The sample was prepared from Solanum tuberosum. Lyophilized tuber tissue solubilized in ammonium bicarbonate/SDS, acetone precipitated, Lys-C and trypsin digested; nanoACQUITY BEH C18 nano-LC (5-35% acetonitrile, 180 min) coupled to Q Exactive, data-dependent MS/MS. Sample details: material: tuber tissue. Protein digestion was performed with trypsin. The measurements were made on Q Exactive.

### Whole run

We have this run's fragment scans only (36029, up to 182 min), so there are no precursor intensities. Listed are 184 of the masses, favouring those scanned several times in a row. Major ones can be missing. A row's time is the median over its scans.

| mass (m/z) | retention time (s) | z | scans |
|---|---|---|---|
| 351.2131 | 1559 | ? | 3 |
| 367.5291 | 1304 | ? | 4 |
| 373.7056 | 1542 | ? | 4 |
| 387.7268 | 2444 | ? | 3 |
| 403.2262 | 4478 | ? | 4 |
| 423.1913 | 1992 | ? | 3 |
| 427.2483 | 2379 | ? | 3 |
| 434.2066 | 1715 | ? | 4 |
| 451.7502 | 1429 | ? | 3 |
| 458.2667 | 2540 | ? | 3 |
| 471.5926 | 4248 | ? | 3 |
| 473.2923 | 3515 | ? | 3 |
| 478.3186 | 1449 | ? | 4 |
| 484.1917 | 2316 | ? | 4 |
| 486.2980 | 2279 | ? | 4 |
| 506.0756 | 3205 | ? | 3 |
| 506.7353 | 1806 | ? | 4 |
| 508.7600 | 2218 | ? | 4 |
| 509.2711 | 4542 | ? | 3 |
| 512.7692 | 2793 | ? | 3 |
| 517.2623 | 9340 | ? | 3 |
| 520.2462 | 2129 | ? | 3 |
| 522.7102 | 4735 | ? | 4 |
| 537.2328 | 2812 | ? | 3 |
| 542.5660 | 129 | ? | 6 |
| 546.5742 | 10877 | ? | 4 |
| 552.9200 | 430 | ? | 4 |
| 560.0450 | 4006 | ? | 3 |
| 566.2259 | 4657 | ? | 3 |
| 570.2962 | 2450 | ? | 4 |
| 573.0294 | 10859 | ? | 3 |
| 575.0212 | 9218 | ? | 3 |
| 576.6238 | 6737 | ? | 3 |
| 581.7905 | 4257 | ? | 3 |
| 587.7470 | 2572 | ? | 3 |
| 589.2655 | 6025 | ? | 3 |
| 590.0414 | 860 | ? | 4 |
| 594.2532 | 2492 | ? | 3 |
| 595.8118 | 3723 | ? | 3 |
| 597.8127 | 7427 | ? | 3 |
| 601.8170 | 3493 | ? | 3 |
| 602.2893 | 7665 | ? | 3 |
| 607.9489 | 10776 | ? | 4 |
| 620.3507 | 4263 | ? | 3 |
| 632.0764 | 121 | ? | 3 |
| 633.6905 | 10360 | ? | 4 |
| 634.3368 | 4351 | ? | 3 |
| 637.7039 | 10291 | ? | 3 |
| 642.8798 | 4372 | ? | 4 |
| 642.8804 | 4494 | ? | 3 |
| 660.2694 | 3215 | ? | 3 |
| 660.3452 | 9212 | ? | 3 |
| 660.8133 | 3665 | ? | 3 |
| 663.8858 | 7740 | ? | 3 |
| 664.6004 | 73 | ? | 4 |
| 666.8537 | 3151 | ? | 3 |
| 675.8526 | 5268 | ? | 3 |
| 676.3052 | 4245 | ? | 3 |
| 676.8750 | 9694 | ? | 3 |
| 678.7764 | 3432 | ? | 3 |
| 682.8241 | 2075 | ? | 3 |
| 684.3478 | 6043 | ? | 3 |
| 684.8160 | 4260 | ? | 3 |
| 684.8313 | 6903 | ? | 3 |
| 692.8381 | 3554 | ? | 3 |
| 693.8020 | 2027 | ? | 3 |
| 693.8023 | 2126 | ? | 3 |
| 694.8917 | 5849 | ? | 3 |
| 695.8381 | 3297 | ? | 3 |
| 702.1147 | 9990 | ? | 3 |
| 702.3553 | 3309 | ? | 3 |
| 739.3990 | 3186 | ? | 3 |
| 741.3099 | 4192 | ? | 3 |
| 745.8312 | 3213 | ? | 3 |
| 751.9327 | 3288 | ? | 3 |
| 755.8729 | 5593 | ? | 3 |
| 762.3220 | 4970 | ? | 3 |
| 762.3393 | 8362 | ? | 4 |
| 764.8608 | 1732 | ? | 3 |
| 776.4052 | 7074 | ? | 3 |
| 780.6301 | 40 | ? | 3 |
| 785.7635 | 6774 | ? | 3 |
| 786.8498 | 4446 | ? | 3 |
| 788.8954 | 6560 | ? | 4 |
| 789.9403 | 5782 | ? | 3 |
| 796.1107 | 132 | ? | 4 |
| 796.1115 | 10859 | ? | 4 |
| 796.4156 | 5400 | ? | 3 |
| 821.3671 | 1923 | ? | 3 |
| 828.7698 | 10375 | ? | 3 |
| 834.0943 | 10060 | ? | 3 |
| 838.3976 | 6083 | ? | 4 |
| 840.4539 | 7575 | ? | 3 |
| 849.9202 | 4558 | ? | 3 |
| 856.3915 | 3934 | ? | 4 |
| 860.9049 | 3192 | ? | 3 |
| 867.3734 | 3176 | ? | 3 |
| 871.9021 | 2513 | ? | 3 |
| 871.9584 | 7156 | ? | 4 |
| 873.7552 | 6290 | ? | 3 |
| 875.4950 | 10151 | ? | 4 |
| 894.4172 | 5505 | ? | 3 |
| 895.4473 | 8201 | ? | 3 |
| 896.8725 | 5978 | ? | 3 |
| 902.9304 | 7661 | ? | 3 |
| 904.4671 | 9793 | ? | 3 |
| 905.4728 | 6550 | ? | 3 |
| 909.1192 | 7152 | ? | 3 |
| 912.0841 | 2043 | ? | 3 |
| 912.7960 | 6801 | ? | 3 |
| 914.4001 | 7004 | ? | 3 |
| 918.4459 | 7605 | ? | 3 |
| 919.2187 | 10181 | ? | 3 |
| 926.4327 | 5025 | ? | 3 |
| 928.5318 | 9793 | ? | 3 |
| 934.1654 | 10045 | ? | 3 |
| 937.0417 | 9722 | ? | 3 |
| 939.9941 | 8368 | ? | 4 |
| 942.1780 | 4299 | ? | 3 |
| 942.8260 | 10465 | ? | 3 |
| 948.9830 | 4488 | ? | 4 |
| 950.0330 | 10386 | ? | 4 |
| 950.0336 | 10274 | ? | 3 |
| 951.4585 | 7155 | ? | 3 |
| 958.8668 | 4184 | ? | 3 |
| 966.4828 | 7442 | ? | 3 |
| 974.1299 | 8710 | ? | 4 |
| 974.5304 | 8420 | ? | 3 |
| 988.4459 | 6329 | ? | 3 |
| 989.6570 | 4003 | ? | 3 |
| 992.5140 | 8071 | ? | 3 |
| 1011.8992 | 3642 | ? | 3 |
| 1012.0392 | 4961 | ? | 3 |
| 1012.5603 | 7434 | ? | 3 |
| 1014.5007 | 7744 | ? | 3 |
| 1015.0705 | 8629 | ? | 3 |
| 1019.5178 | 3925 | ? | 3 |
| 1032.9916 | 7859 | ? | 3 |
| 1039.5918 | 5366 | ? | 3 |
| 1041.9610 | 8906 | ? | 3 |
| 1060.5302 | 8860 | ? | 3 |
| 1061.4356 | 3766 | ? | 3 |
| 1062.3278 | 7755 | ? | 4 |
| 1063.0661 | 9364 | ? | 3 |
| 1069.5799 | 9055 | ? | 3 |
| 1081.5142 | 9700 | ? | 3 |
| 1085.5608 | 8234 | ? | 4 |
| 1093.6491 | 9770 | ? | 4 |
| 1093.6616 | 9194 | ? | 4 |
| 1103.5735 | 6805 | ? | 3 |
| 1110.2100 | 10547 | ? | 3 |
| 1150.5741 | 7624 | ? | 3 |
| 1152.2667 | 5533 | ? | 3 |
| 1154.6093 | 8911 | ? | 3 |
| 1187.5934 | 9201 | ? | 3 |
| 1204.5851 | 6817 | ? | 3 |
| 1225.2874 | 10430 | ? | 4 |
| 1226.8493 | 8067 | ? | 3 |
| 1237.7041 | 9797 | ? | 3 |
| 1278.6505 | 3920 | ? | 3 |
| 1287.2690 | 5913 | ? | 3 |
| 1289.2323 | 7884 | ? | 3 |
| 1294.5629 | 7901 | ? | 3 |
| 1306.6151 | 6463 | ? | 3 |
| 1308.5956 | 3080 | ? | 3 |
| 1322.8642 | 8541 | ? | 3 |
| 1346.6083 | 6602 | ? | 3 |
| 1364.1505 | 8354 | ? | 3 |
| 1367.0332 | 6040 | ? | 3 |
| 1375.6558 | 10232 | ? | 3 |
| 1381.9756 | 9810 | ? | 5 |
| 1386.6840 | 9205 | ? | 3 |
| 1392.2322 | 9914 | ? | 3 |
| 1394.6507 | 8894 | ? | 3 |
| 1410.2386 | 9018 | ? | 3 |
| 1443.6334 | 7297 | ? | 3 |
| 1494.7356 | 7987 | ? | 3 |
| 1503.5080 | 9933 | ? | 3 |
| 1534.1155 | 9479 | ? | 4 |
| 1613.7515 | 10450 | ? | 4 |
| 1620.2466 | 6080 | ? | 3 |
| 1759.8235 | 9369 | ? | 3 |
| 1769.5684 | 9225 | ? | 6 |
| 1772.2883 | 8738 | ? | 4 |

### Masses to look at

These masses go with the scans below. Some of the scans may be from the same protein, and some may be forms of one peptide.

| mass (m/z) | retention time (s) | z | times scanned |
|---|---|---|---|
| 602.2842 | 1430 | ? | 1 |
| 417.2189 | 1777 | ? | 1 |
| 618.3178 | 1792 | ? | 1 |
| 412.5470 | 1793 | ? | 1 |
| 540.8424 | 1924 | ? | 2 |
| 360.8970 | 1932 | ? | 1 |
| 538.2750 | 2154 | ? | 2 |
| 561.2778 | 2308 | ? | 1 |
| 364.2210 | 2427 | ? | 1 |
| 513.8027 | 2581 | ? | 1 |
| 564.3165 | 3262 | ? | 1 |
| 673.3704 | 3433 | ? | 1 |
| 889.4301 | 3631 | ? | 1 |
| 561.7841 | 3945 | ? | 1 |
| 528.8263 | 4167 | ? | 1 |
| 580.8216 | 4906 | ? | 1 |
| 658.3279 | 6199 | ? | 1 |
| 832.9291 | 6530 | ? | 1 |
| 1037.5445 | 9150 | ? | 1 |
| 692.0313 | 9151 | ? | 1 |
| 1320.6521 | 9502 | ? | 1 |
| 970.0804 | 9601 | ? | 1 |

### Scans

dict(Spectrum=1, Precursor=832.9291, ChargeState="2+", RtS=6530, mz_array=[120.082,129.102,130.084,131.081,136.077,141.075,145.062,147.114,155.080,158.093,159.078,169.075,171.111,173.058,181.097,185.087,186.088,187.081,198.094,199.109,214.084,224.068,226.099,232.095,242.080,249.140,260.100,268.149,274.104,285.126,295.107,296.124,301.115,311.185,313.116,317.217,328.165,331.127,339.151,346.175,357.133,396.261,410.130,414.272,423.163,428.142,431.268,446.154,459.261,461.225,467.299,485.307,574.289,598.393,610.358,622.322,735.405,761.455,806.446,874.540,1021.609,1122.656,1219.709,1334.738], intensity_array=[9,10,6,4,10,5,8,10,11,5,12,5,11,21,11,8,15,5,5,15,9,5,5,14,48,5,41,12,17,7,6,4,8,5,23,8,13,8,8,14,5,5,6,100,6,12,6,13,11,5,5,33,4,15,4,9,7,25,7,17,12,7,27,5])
Peak identities: {"y1 +K": 147.114, "y3 +GL": 317.217, "y4 +P": 414.272, "y5 +A": 485.307, "y6 +L": 598.393, "y7 +Y": 761.455, "y8 +L": 874.540, "y9 +F": 1021.609, "y10 +T": 1122.656, "y11 +P": 1219.709, "y11 2+": 610.358, "y12 +D": 1334.738, "b2 +DG": 173.058, "b4 +SA": 331.127, "b5 +D": 446.154, "y1-H2O": 129.102, "y1-NH3": 130.084, "y4-H2O": 396.261, "b3-H2O": 242.080, "b4-H2O": 313.116, "b5-H2O": 428.142, "a2": 145.062, "a3": 232.095, "internal-SA-CO": 131.081, "internal-SA": 159.078, "internal-GL": 171.111, "internal-PT-H2O": 181.097, "internal-PT": 199.109, "internal-SAD": 274.104, "internal-PTF-H2O": 328.165, "internal-PTF": 346.175, "internal-PTFL": 459.261, "internal-PTFLY": 622.322, "internal-PTFLYL": 735.405, "imm(F)": 120.082, "imm(Y)": 136.077}
Peptide call: DGSADPTFLYLAPGLK (confidence 0.99)

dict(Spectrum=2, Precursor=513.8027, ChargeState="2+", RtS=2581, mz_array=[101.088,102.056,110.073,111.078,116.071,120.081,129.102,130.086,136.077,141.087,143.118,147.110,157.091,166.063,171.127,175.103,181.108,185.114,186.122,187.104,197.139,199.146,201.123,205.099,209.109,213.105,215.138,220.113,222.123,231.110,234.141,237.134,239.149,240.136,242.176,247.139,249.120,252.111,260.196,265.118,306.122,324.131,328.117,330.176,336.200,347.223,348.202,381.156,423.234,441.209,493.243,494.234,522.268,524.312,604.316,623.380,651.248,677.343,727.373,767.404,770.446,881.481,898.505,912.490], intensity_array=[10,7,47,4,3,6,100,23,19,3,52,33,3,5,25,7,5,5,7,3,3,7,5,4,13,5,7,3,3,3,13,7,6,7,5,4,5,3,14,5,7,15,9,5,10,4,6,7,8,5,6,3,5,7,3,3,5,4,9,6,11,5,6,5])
Peak identities: {"y2 +IK": 260.196, "y4 +TY": 524.312, "y5 +V": 623.380, "y6 +F": 770.446, "y7 +Q": 898.505, "b6": 767.404, "y1-H2O": 129.102, "y1-NH3": 130.086, "y7-NH3": 881.481, "b2-H2O": 239.149, "b2-NH3": 240.136, "imm(F)": 120.081, "imm(Y)": 136.077}
Peptide call: KQFVTYIK (confidence 0.99)

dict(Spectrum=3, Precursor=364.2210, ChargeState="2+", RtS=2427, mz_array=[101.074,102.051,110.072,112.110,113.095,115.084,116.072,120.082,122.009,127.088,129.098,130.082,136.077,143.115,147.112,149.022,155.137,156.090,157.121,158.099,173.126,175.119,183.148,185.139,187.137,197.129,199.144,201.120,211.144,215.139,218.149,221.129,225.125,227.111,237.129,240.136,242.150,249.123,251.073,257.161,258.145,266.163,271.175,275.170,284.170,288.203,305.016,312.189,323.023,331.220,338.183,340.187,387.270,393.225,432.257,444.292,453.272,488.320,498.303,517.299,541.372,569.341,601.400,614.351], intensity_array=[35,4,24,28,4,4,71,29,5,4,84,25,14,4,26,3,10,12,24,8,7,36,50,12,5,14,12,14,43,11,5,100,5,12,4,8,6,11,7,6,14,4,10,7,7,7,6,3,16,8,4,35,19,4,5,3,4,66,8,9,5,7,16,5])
Peak identities: -
Peptide call: no confident match

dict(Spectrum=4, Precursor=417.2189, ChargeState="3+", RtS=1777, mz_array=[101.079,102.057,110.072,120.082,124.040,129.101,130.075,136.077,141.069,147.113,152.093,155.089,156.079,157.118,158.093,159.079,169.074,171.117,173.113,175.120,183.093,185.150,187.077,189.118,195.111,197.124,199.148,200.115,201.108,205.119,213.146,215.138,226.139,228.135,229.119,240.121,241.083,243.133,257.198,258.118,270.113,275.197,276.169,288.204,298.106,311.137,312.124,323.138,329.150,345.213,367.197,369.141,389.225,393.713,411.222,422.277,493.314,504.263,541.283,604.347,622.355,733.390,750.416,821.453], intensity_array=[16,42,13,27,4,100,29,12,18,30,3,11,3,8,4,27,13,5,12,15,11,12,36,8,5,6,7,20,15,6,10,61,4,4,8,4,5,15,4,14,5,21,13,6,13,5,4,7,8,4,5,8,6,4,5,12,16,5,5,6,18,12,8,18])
Peak identities: {"y1 +K": 147.113, "y3 +FK": 422.277, "y4 +A": 493.314, "y5 +E": 622.355, "y6 +Q": 750.416, "y7 +A": 821.453, "y9 2+ +GE": 504.263, "b2 +LE": 243.133, "y1-H2O": 129.101, "y2-H2O": 257.198, "y5-H2O": 604.347, "y6-NH3": 733.390, "y6-NH3 2+": 367.197, "a2": 215.138, "imm(E)": 102.057, "imm(F)": 120.082}
Peptide call: LEGEAQEAFKK (confidence 0.99)

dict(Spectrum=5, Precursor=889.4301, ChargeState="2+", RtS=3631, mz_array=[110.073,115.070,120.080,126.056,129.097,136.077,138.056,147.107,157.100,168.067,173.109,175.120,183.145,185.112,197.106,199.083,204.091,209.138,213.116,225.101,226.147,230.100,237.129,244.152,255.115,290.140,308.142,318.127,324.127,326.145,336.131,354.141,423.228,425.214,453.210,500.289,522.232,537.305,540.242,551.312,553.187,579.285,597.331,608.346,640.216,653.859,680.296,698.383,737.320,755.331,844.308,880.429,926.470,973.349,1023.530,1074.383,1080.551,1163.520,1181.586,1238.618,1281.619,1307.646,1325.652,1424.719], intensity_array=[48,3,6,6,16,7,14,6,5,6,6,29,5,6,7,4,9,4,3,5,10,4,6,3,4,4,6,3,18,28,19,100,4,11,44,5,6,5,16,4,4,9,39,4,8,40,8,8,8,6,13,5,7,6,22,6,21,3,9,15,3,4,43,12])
Peak identities: {"y1 +R": 175.120, "y4 +PLD": 500.289, "y5 +P": 597.331, "y6 +T": 698.383, "y8 +PM": 926.470, "y9 +P": 1023.530, "y10 +G": 1080.551, "y11 +T": 1181.586, "y12 +G": 1238.618, "y13 +S": 1325.652, "y14 +V": 1424.719, "b3 +[Acetyl]-SSH": 354.141, "b4 +V": 453.210, "b5 +S": 540.242, "b8 +GTG": 755.331, "y13-H2O": 1307.646, "b3-H2O": 336.131, "b5-H2O": 522.232, "b7-H2O": 680.296, "b8-H2O": 737.320, "b12-H2O": 1163.520, "a3": 326.145, "a4": 425.214, "parent-H2O 2+": 880.429, "imm(H)": 110.073}
Peptide call: [Acetyl]-SSHVSGTGPPMTPPLDR (confidence 0.99)

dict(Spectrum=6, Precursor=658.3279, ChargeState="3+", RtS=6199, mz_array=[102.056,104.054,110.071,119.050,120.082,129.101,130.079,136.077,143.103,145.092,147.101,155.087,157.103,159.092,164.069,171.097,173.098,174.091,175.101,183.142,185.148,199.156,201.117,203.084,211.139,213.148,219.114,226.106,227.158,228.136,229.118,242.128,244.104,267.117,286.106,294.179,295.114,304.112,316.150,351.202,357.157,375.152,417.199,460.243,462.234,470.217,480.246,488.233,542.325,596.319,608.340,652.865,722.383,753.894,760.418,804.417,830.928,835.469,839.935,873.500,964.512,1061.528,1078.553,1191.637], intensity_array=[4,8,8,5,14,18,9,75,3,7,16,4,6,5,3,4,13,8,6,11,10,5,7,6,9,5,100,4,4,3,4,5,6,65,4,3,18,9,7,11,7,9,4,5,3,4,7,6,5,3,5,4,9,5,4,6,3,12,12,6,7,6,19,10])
Peak identities: {"y2 +FK": 294.179, "y3 +G": 351.202, "y4 +E": 480.246, "y5 +K": 608.340, "y6 +N": 722.383, "y7 +L": 835.469, "y8 +E": 964.512, "y9 +N": 1078.553, "y10 +L": 1191.637, "y10 2+": 596.319, "y11 2+ +L": 652.865, "y13 2+ +SD": 753.894, "y14 2+ +T": 804.417, "y15 2+ +A": 839.935, "b2 +YM": 295.114, "y1-H2O": 129.101, "y4-H2O": 462.234, "y9-NH3": 1061.528, "y15-H2O 2+": 830.928, "a2": 267.117, "internal-MA": 203.084, "internal-LN": 228.136, "internal-DL": 229.118, "internal-TSD-H2O": 286.106, "internal-TSD": 304.112, "internal-SDL": 316.150, "internal-ATSD": 375.152, "internal-TSDL": 417.199, "imm(E)": 102.056, "imm(M)": 104.054, "imm(F)": 120.082, "imm(Y)": 136.077}
Peptide call: YMATSDLLNELNKEGFK (confidence 0.99)

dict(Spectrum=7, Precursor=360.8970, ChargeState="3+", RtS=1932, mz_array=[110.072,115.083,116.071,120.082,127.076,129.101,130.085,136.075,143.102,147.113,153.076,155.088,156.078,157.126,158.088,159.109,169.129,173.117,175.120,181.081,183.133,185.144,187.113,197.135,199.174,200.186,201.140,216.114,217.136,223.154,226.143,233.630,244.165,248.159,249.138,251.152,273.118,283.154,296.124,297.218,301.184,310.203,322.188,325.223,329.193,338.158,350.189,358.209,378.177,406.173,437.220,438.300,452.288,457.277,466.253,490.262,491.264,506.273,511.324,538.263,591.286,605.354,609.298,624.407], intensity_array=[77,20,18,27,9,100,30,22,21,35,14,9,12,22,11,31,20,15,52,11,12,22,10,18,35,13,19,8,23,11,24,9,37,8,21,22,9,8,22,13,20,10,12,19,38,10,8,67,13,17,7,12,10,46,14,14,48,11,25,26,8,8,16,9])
Peak identities: {"y1 +K": 147.113, "y2 +P": 244.165, "y3 +G": 301.184, "y4 +G": 358.209, "y5 +V": 457.277, "b5": 511.324, "b6 +I": 624.407, "y1-H2O": 129.101, "y1-NH3": 130.085}
Peptide call: SVKPVIVGGPK (confidence 0.99)

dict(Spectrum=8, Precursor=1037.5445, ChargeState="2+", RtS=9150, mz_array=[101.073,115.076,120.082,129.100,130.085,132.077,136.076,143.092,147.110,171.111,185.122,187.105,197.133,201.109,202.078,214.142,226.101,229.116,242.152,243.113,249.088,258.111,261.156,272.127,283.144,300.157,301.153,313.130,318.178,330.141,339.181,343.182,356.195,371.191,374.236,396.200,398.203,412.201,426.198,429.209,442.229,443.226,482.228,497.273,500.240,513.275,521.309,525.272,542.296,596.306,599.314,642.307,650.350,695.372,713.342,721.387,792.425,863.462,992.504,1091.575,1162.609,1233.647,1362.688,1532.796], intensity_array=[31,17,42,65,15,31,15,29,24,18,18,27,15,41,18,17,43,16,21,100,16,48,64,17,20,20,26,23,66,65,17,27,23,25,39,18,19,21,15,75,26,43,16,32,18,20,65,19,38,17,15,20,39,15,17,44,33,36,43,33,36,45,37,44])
Peak identities: {"y2 +NK": 261.156, "y3 +L": 374.236, "y4 +F": 521.309, "y5 +E": 650.350, "y6 +A": 721.387, "y7 +A": 792.425, "y8 +A": 863.462, "y9 +E": 992.504, "y10 +V": 1091.575, "y11 +A": 1162.609, "y12 +A": 1233.647, "y13 +E": 1362.688, "y15 +GL": 1532.796, "b2 +VS": 187.105, "b3 +N": 301.153, "b4 +Q": 429.209, "b5 +L": 542.296, "b6 +G": 599.314, "y1-NH3": 130.085, "b7-NH3": 695.372, "internal-LG": 171.111, "internal-VE": 229.116, "internal-QL": 242.152, "internal-GLE": 300.157, "internal-SNQ": 330.141, "internal-NQL": 356.195, "internal-GLEA": 371.191, "internal-SNQL": 443.226, "imm(F)": 120.082}
Peptide call: VSNQLGLEAAVEAAAEFLNK (confidence 0.99)

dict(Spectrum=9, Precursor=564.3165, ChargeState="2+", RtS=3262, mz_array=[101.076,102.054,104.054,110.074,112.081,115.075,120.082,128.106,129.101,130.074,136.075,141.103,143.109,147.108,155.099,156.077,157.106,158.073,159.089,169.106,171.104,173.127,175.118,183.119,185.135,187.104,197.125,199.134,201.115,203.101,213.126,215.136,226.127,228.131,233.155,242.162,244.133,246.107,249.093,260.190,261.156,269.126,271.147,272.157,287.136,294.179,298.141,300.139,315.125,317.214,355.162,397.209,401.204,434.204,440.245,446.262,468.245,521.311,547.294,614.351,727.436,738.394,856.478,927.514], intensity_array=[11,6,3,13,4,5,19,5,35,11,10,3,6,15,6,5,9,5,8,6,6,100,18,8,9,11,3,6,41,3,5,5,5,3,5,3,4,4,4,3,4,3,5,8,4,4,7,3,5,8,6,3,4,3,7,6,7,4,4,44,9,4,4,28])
Peak identities: {"y3 +LGK": 317.214, "y4 +E": 446.262, "y6 +PA": 614.351, "y7 +L": 727.436, "y8 +E": 856.478, "b2 +LT": 215.136, "b3 +G": 272.157, "b4 +E": 401.204, "y1-H2O": 129.101, "b2-H2O": 197.125, "imm(E)": 102.054}
Peptide call: LTGELPAELGK (confidence 0.98)

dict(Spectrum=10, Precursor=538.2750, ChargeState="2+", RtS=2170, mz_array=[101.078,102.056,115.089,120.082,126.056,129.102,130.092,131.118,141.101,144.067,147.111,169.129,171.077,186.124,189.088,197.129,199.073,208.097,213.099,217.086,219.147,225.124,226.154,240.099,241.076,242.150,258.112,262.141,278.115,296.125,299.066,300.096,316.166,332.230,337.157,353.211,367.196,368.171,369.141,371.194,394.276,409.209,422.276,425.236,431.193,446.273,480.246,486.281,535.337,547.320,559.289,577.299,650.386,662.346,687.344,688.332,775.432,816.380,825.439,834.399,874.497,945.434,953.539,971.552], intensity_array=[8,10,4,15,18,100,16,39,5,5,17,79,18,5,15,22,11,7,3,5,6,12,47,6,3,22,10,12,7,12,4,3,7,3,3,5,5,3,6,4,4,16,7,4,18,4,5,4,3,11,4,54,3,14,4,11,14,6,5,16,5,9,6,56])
Peak identities: {"y1 +K": 147.111, "y2 +D": 262.141, "y3 +F": 409.209, "y4 +A": 480.246, "y5 +P": 577.299, "y7 +EQ": 834.399, "b2 +LQ": 242.150, "b3 +E": 371.194, "y1-H2O": 129.102, "y5-H2O": 559.289, "y6-H2O": 687.344, "y6-NH3": 688.332, "y8-NH3": 945.434, "b2-NH3": 225.124, "internal-PAF": 316.166, "internal-PAFD": 431.193, "imm(E)": 102.056, "imm(F)": 120.082}
Peptide call: LQEQPAFDK (confidence 0.99)
Likely also present: ESPVPKPVLDTNGKK, 3+, precursor 536.97. Ions: y3 332.230, y4 446.273, y5 547.320, y6 662.346, y7 775.432, y8 874.497, y9 971.552

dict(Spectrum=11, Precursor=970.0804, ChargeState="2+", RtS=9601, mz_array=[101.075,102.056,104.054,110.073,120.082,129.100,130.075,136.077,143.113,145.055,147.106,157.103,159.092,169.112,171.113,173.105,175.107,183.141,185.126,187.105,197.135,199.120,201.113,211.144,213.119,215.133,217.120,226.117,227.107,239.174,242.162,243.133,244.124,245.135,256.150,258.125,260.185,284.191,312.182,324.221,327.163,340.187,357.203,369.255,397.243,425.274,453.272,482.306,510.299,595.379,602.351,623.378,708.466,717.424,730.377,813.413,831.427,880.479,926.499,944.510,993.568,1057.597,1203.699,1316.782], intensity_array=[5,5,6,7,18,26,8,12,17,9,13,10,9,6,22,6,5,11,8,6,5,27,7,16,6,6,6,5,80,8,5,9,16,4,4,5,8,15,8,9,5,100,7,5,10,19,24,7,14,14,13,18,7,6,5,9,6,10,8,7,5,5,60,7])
Peak identities: {"y6": 717.424, "y7 +Y": 880.479, "y8 +L": 993.568, "y10 +PL": 1203.699, "y10 2+": 602.351, "y11 +L": 1316.782, "b2 +GL": 171.113, "b5 +LPE": 510.299, "b6 +L": 623.378, "a6": 595.379, "internal-LPE": 340.187, "internal-LLPE": 453.272, "internal-PLLYDQ": 730.377, "imm(E)": 102.056, "imm(Y)": 136.077}
Peptide call: GLLPELLPLLYDQTIIK (confidence 0.90)

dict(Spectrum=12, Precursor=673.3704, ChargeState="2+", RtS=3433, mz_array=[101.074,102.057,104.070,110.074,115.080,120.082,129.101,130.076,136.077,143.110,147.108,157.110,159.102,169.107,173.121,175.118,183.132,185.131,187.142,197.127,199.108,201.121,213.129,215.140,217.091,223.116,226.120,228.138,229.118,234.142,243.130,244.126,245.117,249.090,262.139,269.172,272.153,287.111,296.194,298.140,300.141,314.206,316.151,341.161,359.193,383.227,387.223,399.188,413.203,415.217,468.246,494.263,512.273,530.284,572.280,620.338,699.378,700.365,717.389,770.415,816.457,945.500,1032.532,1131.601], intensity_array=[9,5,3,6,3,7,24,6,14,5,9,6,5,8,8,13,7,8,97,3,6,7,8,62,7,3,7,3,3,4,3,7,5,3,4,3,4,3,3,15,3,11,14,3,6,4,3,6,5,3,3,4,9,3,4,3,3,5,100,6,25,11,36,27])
Peak identities: {"y1 +R": 175.118, "y6": 620.338, "y7 +P": 717.389, "y7 2+": 359.193, "y8 +V": 816.457, "y9 +E": 945.500, "y10 +S": 1032.532, "y11 +V": 1131.601, "b2 +TI": 215.140, "b3 +V": 314.206, "b5 +SE": 530.284, "y1-H2O": 157.110, "y7-H2O": 699.378, "y7-NH3": 700.365, "b2-H2O": 197.127, "b3-H2O": 296.194, "b4-H2O": 383.227, "b5-H2O": 512.273, "a2": 187.142, "internal-EV": 229.118, "internal-VSE-H2O": 298.140, "internal-VSE": 316.151, "internal-SEVP": 413.203, "internal-VSEV": 415.217}
Peptide call: TIVSEVPSSSIAR (confidence 0.99)

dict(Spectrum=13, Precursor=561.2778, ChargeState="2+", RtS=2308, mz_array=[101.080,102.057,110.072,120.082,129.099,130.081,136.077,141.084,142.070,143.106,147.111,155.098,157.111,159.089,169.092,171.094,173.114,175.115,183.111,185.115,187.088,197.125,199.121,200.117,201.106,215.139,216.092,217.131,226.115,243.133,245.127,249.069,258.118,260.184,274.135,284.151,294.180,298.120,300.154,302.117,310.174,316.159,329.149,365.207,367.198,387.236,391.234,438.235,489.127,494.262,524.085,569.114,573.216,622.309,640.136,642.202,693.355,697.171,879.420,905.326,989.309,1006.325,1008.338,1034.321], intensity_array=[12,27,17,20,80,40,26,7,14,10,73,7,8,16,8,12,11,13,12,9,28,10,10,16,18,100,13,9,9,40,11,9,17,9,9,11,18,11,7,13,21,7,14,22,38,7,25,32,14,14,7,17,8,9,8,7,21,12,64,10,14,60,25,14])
Compared with scan 4, this peptide measures about 128.09 Da lighter. The peaks in common include that scan's b2 and y1. Shifted by that mass: that scan's y3 to 294.180 (y2 here), y5 to 494.262 (y4 here), y6 to 622.309 (y5 here), y7 to 693.355 (y6 here).
Peak identities: {"y1 +K": 147.111, "y2 +F": 294.180, "y4 +EA": 494.262, "y5 +Q": 622.309, "y6 +A": 693.355, "y8 +GE": 879.420, "b2 +LE": 243.133, "b3 +G": 300.154, "a2": 215.139, "imm(F)": 120.082}
Peptide call: LEGEAQEAFK (confidence 0.99)

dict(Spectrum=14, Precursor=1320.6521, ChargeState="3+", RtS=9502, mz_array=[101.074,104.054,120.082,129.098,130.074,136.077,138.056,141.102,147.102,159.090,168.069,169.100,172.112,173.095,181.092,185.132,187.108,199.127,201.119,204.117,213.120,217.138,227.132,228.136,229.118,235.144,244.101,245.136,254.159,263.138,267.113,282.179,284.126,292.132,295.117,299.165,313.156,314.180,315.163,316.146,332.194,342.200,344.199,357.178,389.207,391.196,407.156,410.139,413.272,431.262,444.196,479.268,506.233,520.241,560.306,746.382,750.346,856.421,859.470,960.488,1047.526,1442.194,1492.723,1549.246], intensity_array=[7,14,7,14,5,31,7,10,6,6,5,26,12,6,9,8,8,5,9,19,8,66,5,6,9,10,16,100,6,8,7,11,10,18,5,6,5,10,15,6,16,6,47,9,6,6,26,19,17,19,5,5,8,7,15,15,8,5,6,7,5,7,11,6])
Peak identities: {"y3 +QGK": 332.194, "y4 +V": 431.262, "y5 +E": 560.306, "y6 +W": 746.382, "y7 +L": 859.470, "y9 +GM": 1047.526, "y16 2+": 960.488, "y25 2+": 1442.194, "y26 2+ +T": 1492.723, "y27 2+ +L": 1549.246, "b2 +ML": 245.136, "b3 +V": 344.199, "b6 +YQD": 750.346, "y2-NH3": 187.108, "y3-H2O": 314.180, "y3-NH3": 315.163, "a2": 217.138, "internal-VQ": 228.136, "internal-DL": 229.118, "internal-VY-CO": 235.144, "internal-VY": 263.138, "internal-YQ": 292.132, "internal-DLL": 342.200, "internal-QDL": 357.178, "internal-VYQ": 391.196, "internal-YQD": 407.156, "internal-YQDL": 520.241, "imm(M)": 104.054, "imm(F)": 120.082, "imm(Y)": 136.077, "imm(W)": 159.090}
Peptide call: MLVYQDLLTGDELLSDSFPYKEIQNGMLWEVQGK (confidence 0.90)

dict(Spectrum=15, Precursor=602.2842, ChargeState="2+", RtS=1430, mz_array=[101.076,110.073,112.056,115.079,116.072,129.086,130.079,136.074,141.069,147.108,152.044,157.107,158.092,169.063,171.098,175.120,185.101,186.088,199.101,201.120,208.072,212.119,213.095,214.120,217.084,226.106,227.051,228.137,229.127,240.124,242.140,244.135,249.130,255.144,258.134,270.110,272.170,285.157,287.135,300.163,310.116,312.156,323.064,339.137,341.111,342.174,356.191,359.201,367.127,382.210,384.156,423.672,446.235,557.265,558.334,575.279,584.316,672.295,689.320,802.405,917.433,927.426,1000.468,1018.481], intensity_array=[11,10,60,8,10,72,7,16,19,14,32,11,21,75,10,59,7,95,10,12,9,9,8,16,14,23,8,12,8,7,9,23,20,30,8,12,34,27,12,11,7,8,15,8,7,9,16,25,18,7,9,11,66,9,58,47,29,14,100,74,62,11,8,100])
Peak identities: {"y1 +R": 175.120, "y2 +P": 272.170, "y3 +S": 359.201, "y4 +S": 446.235, "y5 +E": 575.279, "y6 +N": 689.320, "y7 +L": 802.405, "y8 +D": 917.433, "y9 +T": 1018.481, "b2 +GQ": 186.088, "b3 +T": 287.135, "y1-H2O": 157.107, "y2-NH3": 255.144, "y3-NH3": 342.174, "y5-H2O": 557.265, "y6-NH3": 672.295, "y9-H2O": 1000.468, "b2-NH3": 169.063, "b3-NH3": 270.110, "b4-H2O": 384.156, "a2": 158.092, "internal-TD": 217.084}
Peptide call: GQTDLNESSPR (confidence 0.99)

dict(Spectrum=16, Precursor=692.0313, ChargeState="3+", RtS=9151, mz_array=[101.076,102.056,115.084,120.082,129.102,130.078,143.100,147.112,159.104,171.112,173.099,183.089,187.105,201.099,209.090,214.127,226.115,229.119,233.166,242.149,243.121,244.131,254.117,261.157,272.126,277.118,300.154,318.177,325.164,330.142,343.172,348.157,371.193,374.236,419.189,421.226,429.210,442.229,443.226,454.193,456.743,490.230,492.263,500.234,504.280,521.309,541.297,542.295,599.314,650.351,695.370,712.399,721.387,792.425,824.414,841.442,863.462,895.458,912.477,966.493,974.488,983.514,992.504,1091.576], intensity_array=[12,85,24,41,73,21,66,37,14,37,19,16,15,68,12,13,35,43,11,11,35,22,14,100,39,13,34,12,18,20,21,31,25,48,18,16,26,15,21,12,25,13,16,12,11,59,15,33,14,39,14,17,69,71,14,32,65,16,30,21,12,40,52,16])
Same neutral mass as scan 8, in a different charge state and at about the same time. Recurring here: scan 8's y3, y4, y5, y6, y7, y8, y9 and y10.
Peak identities: {"y1 +K": 147.112, "y2 +N": 261.157, "y3 +L": 374.236, "y4 +F": 521.309, "y5 +E": 650.351, "y6 +A": 721.387, "y7 +A": 792.425, "y8 +A": 863.462, "y9 +E": 992.504, "y10 +V": 1091.576, "b2 +VS": 187.105, "b4 +NQ": 429.210, "b5 +L": 542.295, "b6 +G": 599.314, "b7 +L": 712.399, "b8 +E": 841.442, "b9 +A": 912.477, "b10 +A": 983.514, "y1-H2O": 129.102, "y2-NH3": 244.131, "y4-NH3": 504.280, "y9-H2O": 974.488, "b7-NH3": 695.370, "b8-NH3": 824.414, "b9-NH3": 895.458, "b10-NH3": 966.493, "internal-LG": 171.112, "internal-VE": 229.119, "internal-QL": 242.149, "internal-EAA": 272.126, "internal-EF": 277.118, "internal-GLE": 300.154, "internal-SNQ": 330.142, "internal-AEF": 348.157, "internal-GLEA": 371.193, "internal-SNQL": 443.226, "imm(E)": 102.056, "imm(F)": 120.082}
Peptide call: VSNQLGLEAAVEAAAEFLNK (confidence 0.99)

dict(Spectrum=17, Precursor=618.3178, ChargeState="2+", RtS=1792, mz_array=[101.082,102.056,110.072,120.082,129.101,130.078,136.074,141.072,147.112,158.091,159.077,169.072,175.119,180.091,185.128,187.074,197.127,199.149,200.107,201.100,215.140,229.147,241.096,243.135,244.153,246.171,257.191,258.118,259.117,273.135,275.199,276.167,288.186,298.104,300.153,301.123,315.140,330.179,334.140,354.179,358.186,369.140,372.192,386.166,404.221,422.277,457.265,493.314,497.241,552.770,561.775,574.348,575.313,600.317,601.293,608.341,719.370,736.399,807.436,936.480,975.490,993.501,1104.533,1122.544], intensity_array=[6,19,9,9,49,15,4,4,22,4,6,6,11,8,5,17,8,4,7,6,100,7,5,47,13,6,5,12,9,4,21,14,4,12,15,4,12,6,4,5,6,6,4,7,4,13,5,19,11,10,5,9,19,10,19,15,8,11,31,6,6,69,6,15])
Peak identities: {"y1 +K": 147.112, "y3 +FK": 422.277, "y4 +A": 493.314, "y5 +D": 608.341, "y6 +Q": 736.399, "y7 +A": 807.436, "y7 2+": 404.221, "y8 +E": 936.480, "y9 +G": 993.501, "y10 +E": 1122.544, "y10 2+": 561.775, "b2 +LE": 243.135, "b3 +G": 300.153, "y1-H2O": 129.101, "y6-NH3": 719.370, "y9-H2O": 975.490, "y10-H2O": 1104.533, "y10-H2O 2+": 552.770, "a2": 215.140, "internal-DAF": 334.140, "internal-GEAQ": 386.166, "imm(E)": 102.056, "imm(F)": 120.082}
Peptide call: LEGEAQDAFKK (confidence 0.99)

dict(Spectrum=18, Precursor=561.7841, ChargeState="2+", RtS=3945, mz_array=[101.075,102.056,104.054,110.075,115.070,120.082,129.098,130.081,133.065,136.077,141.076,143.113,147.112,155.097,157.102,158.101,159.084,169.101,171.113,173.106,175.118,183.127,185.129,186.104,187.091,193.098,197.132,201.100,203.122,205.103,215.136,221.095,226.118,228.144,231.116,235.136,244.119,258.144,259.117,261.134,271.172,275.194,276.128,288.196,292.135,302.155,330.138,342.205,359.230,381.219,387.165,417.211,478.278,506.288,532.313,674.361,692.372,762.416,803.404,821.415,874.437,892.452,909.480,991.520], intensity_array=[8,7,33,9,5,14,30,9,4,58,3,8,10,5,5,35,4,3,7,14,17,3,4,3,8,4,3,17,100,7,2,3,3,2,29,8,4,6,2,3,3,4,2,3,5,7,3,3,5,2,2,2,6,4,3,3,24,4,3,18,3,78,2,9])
Peak identities: {"y1 +R": 175.118, "y6": 692.372, "y7 +E": 821.415, "y8 +A": 892.452, "y9 +V": 991.520, "b2 +MV": 231.116, "b3 +A": 302.155, "y6-H2O": 674.361, "y7-H2O": 803.404, "y8-H2O": 874.437, "a2": 203.122, "internal-VA": 171.113, "internal-AL": 185.129, "imm(E)": 102.056, "imm(M)": 104.054, "imm(F)": 120.082}
Peptide call: MVAEEGFALR (confidence 0.90)

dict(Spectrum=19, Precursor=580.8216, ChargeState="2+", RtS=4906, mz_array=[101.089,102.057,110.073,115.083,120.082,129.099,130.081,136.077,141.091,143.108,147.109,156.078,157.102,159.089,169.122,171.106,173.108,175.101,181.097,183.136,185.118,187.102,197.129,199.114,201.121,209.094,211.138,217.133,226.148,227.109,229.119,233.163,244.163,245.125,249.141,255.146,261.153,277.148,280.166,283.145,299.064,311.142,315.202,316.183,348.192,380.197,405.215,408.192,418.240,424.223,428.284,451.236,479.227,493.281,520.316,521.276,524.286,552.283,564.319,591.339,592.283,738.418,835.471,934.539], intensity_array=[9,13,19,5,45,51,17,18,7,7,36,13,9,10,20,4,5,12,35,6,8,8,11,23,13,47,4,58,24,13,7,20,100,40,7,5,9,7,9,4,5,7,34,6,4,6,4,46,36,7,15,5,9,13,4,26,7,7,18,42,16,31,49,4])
Peak identities: {"y2 +PK": 244.163, "y3 +A": 315.202, "y4 +L": 428.284, "y6 +FY": 738.418, "y7 +P": 835.471, "y7 2+": 418.240, "y8 +V": 934.539, "b2-H2O": 209.094, "b4-H2O": 405.215, "b5-H2O": 552.283, "a1": 102.057, "internal-YLA": 348.192, "internal-PFY": 408.192, "internal-FYL": 424.223, "internal-PFYL": 521.276, "imm(F)": 120.082, "imm(Y)": 136.077}
Peptide call: EPVPFYLAPK (confidence 0.99)

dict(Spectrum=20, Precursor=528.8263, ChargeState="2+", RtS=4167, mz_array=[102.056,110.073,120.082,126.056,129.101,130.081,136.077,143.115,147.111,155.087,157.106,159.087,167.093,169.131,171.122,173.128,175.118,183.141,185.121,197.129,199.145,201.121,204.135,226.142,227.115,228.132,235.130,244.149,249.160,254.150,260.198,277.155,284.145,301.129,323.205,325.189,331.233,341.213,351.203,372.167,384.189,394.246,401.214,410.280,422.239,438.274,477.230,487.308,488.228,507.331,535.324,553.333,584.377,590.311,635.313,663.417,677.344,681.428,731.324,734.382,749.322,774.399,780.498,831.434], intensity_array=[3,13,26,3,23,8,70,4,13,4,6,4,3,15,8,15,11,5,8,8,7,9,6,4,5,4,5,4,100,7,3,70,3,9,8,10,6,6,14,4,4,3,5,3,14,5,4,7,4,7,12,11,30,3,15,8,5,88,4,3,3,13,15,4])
Peak identities: {"y1 +K": 147.111, "y2 +L": 260.198, "y3 +A": 331.233, "y6 +PGV": 584.377, "y7 +P": 681.428, "y7 2+": 341.213, "y8 +V": 780.498, "b2 +IY": 277.155, "y1-H2O": 129.101, "a2": 249.160, "internal-VP": 197.129, "internal-PGV": 254.150, "internal-PGVA": 325.189, "internal-VPPG": 351.203, "internal-PPGVA": 422.239, "internal-PGVAL": 438.274, "internal-PPGVAL": 535.324, "imm(Y)": 136.077}
Peptide call: IYVPPGVALK (confidence 0.99)
Likely also present: YHAEFTPVFSPER, 3+, precursor 527.26. Ions: y1 175.118, b2 301.129, b3 372.167, y3 401.214, y5 635.313, y6 734.382, b6 749.322, y7 831.434

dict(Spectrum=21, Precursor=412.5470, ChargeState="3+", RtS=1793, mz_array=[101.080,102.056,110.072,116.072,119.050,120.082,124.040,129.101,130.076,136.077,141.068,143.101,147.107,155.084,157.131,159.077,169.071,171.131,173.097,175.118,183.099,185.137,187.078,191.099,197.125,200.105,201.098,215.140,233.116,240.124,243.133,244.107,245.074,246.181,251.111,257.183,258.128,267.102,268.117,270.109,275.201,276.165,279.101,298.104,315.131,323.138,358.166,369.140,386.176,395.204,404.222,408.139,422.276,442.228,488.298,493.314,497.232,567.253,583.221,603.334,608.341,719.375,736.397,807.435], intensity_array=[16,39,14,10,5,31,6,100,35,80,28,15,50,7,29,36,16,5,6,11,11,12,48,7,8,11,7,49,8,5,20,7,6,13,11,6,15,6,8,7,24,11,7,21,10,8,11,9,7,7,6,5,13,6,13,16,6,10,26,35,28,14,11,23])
Same neutral mass as scan 17, at another charge and at about the same time. Shared peaks include that scan's b2, y3, y4, y5, y6, y7 and y7 2+.
Peak identities: {"y3 +FKK": 422.276, "y4 +A": 493.314, "y5 +D": 608.341, "y6 +Q": 736.397, "y7 +A": 807.435, "y7 2+": 404.222, "b2 +LE": 243.133, "y1-H2O": 129.101, "y6-NH3": 719.375, "a2": 215.140, "imm(E)": 102.056, "imm(F)": 120.082}
Peptide call: LEGEAQDAFKK (confidence 0.99)

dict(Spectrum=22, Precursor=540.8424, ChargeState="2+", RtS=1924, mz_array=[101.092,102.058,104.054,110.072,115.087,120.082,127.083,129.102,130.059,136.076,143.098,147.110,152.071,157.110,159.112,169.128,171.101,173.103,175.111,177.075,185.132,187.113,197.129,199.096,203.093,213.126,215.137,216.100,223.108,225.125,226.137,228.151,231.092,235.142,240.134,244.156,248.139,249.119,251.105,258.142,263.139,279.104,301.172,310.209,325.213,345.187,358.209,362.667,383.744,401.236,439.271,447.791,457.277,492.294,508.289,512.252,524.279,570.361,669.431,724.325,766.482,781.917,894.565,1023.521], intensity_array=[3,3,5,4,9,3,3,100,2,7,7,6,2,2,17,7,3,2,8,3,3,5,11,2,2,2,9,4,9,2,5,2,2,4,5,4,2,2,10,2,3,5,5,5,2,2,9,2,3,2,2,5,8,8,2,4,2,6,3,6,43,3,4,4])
Peak identities: {"y4": 358.209, "y5 +V": 457.277, "y6 +I": 570.361, "y7 +V": 669.431, "y8 +P": 766.482, "y8 2+": 383.744, "y9 2+ +K": 447.791, "y1-H2O": 129.102, "a2": 159.112}
Peptide call: SVKPVIVGGPK (confidence 0.99)

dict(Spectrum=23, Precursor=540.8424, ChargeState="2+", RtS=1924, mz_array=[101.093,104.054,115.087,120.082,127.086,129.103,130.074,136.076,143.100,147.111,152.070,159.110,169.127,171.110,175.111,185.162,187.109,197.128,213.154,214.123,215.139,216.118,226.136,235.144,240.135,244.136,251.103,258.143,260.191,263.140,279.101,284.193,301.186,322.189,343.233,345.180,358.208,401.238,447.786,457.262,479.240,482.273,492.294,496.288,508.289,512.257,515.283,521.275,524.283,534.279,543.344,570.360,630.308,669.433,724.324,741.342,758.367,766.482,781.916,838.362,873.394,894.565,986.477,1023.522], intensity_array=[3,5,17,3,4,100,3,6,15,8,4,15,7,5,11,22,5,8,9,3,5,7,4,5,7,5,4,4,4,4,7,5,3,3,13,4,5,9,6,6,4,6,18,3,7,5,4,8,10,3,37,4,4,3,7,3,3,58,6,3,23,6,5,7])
Same precursor as scan 22 and at about the same time. Recurring here: scan 22's y4, y6, y7, y8 and y9 2+.
Peak identities: {"y1 +K": 147.111, "y3 +GP": 301.186, "y4 +G": 358.208, "y6 +IV": 570.360, "y7 +V": 669.433, "y8 +P": 766.482, "y9 +K": 894.565, "y9 2+": 447.786, "b2 +SV": 187.109, "y1-H2O": 129.103, "a2": 159.110}
Peptide call: SVKPVIVGGPK (confidence 0.99)

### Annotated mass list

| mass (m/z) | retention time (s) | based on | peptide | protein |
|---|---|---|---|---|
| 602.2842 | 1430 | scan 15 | GQTDLNESSPR | TATA-binding protein interacting (TIP20) domain-containing protein (A0ABQ7WV63) |
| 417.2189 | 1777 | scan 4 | LEGEAQEAFKK | TCTP |
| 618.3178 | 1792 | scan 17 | LEGEAQDAFKK | a variant or close relative of TCTP |
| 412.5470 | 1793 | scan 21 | LEGEAQDAFKK | a variant or close relative of TCTP |
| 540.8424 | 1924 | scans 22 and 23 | SVKPVIVGGPK | pyruvate decarboxylase (A0ABQ7VPR3) |
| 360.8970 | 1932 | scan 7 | SVKPVIVGGPK | pyruvate decarboxylase (A0ABQ7VPR3) |
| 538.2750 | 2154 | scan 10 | LQEQPAFDK | TCTP |
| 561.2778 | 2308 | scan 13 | LEGEAQEAFK | TCTP |
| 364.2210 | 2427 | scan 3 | unlabelled | - |
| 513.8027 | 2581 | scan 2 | KQFVTYIK | TCTP |
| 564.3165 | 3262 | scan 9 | LTGELPAELGK | non-specific serine/threonine protein kinase (A0ABQ7VJU7) |
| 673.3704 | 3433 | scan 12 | TIVSEVPSSSIAR | TATA-binding protein interacting (TIP20) domain-containing protein (A0ABQ7WV63) |
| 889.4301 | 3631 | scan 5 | [Acetyl]-SSHVSGTGPPMTPPLDR | Clathrin light chain (M1AFW4) |
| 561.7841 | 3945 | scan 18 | MVAEEGFALR | Clathrin light chain (M1AFW4) |
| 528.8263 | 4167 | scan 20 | IYVPPGVALK | pyruvate decarboxylase (A0ABQ7VPR3) |
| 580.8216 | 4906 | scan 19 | EPVPFYLAPK | pyruvate decarboxylase (A0ABQ7VPR3) |
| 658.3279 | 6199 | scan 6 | YMATSDLLNELNKEGFK | TATA-binding protein interacting (TIP20) domain-containing protein (A0ABQ7WV63) |
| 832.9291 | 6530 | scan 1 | DGSADPTFLYLAPGLK | TCTP |
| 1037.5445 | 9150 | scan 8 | VSNQLGLEAAVEAAAEFLNK | pyruvate decarboxylase (A0ABQ7VPR3) |
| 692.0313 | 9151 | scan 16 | VSNQLGLEAAVEAAAEFLNK | pyruvate decarboxylase (A0ABQ7VPR3) |
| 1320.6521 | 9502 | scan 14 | MLVYQDLLTGDELLSDSFPYKEIQNGMLWEVQGK | TCTP |
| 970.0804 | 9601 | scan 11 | GLLPELLPLLYDQTIIK | TATA-binding protein interacting (TIP20) domain-containing protein (A0ABQ7WV63) |

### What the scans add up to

- Scans 1, 2, 4, 10, 13, 14, 17 and 21: 7 peptides of Translationally-controlled tumor protein homolog (TCTP, P43349) or of its close relatives.
- Scans 5 and 18: 2 peptides of Clathrin light chain (LOC102585812, M1AFW4). These scans cover residues 2-18 and 59-68 of its 236 residues.
- Scans 6, 11, 12 and 15: 4 peptides of TATA-binding protein interacting (TIP20) domain-containing protein (KY290_004209, A0ABQ7WV63). These scans cover residues 22-38, 110-122, 407-417 and 1042-1058 of its 1218 residues.
- Scans 7, 8, 16, 19, 20, 22 and 23: 4 peptides of pyruvate decarboxylase (KY290_014481, A0ABQ7VPR3). These scans cover residues 203-243 and 373-382 of its 587 residues.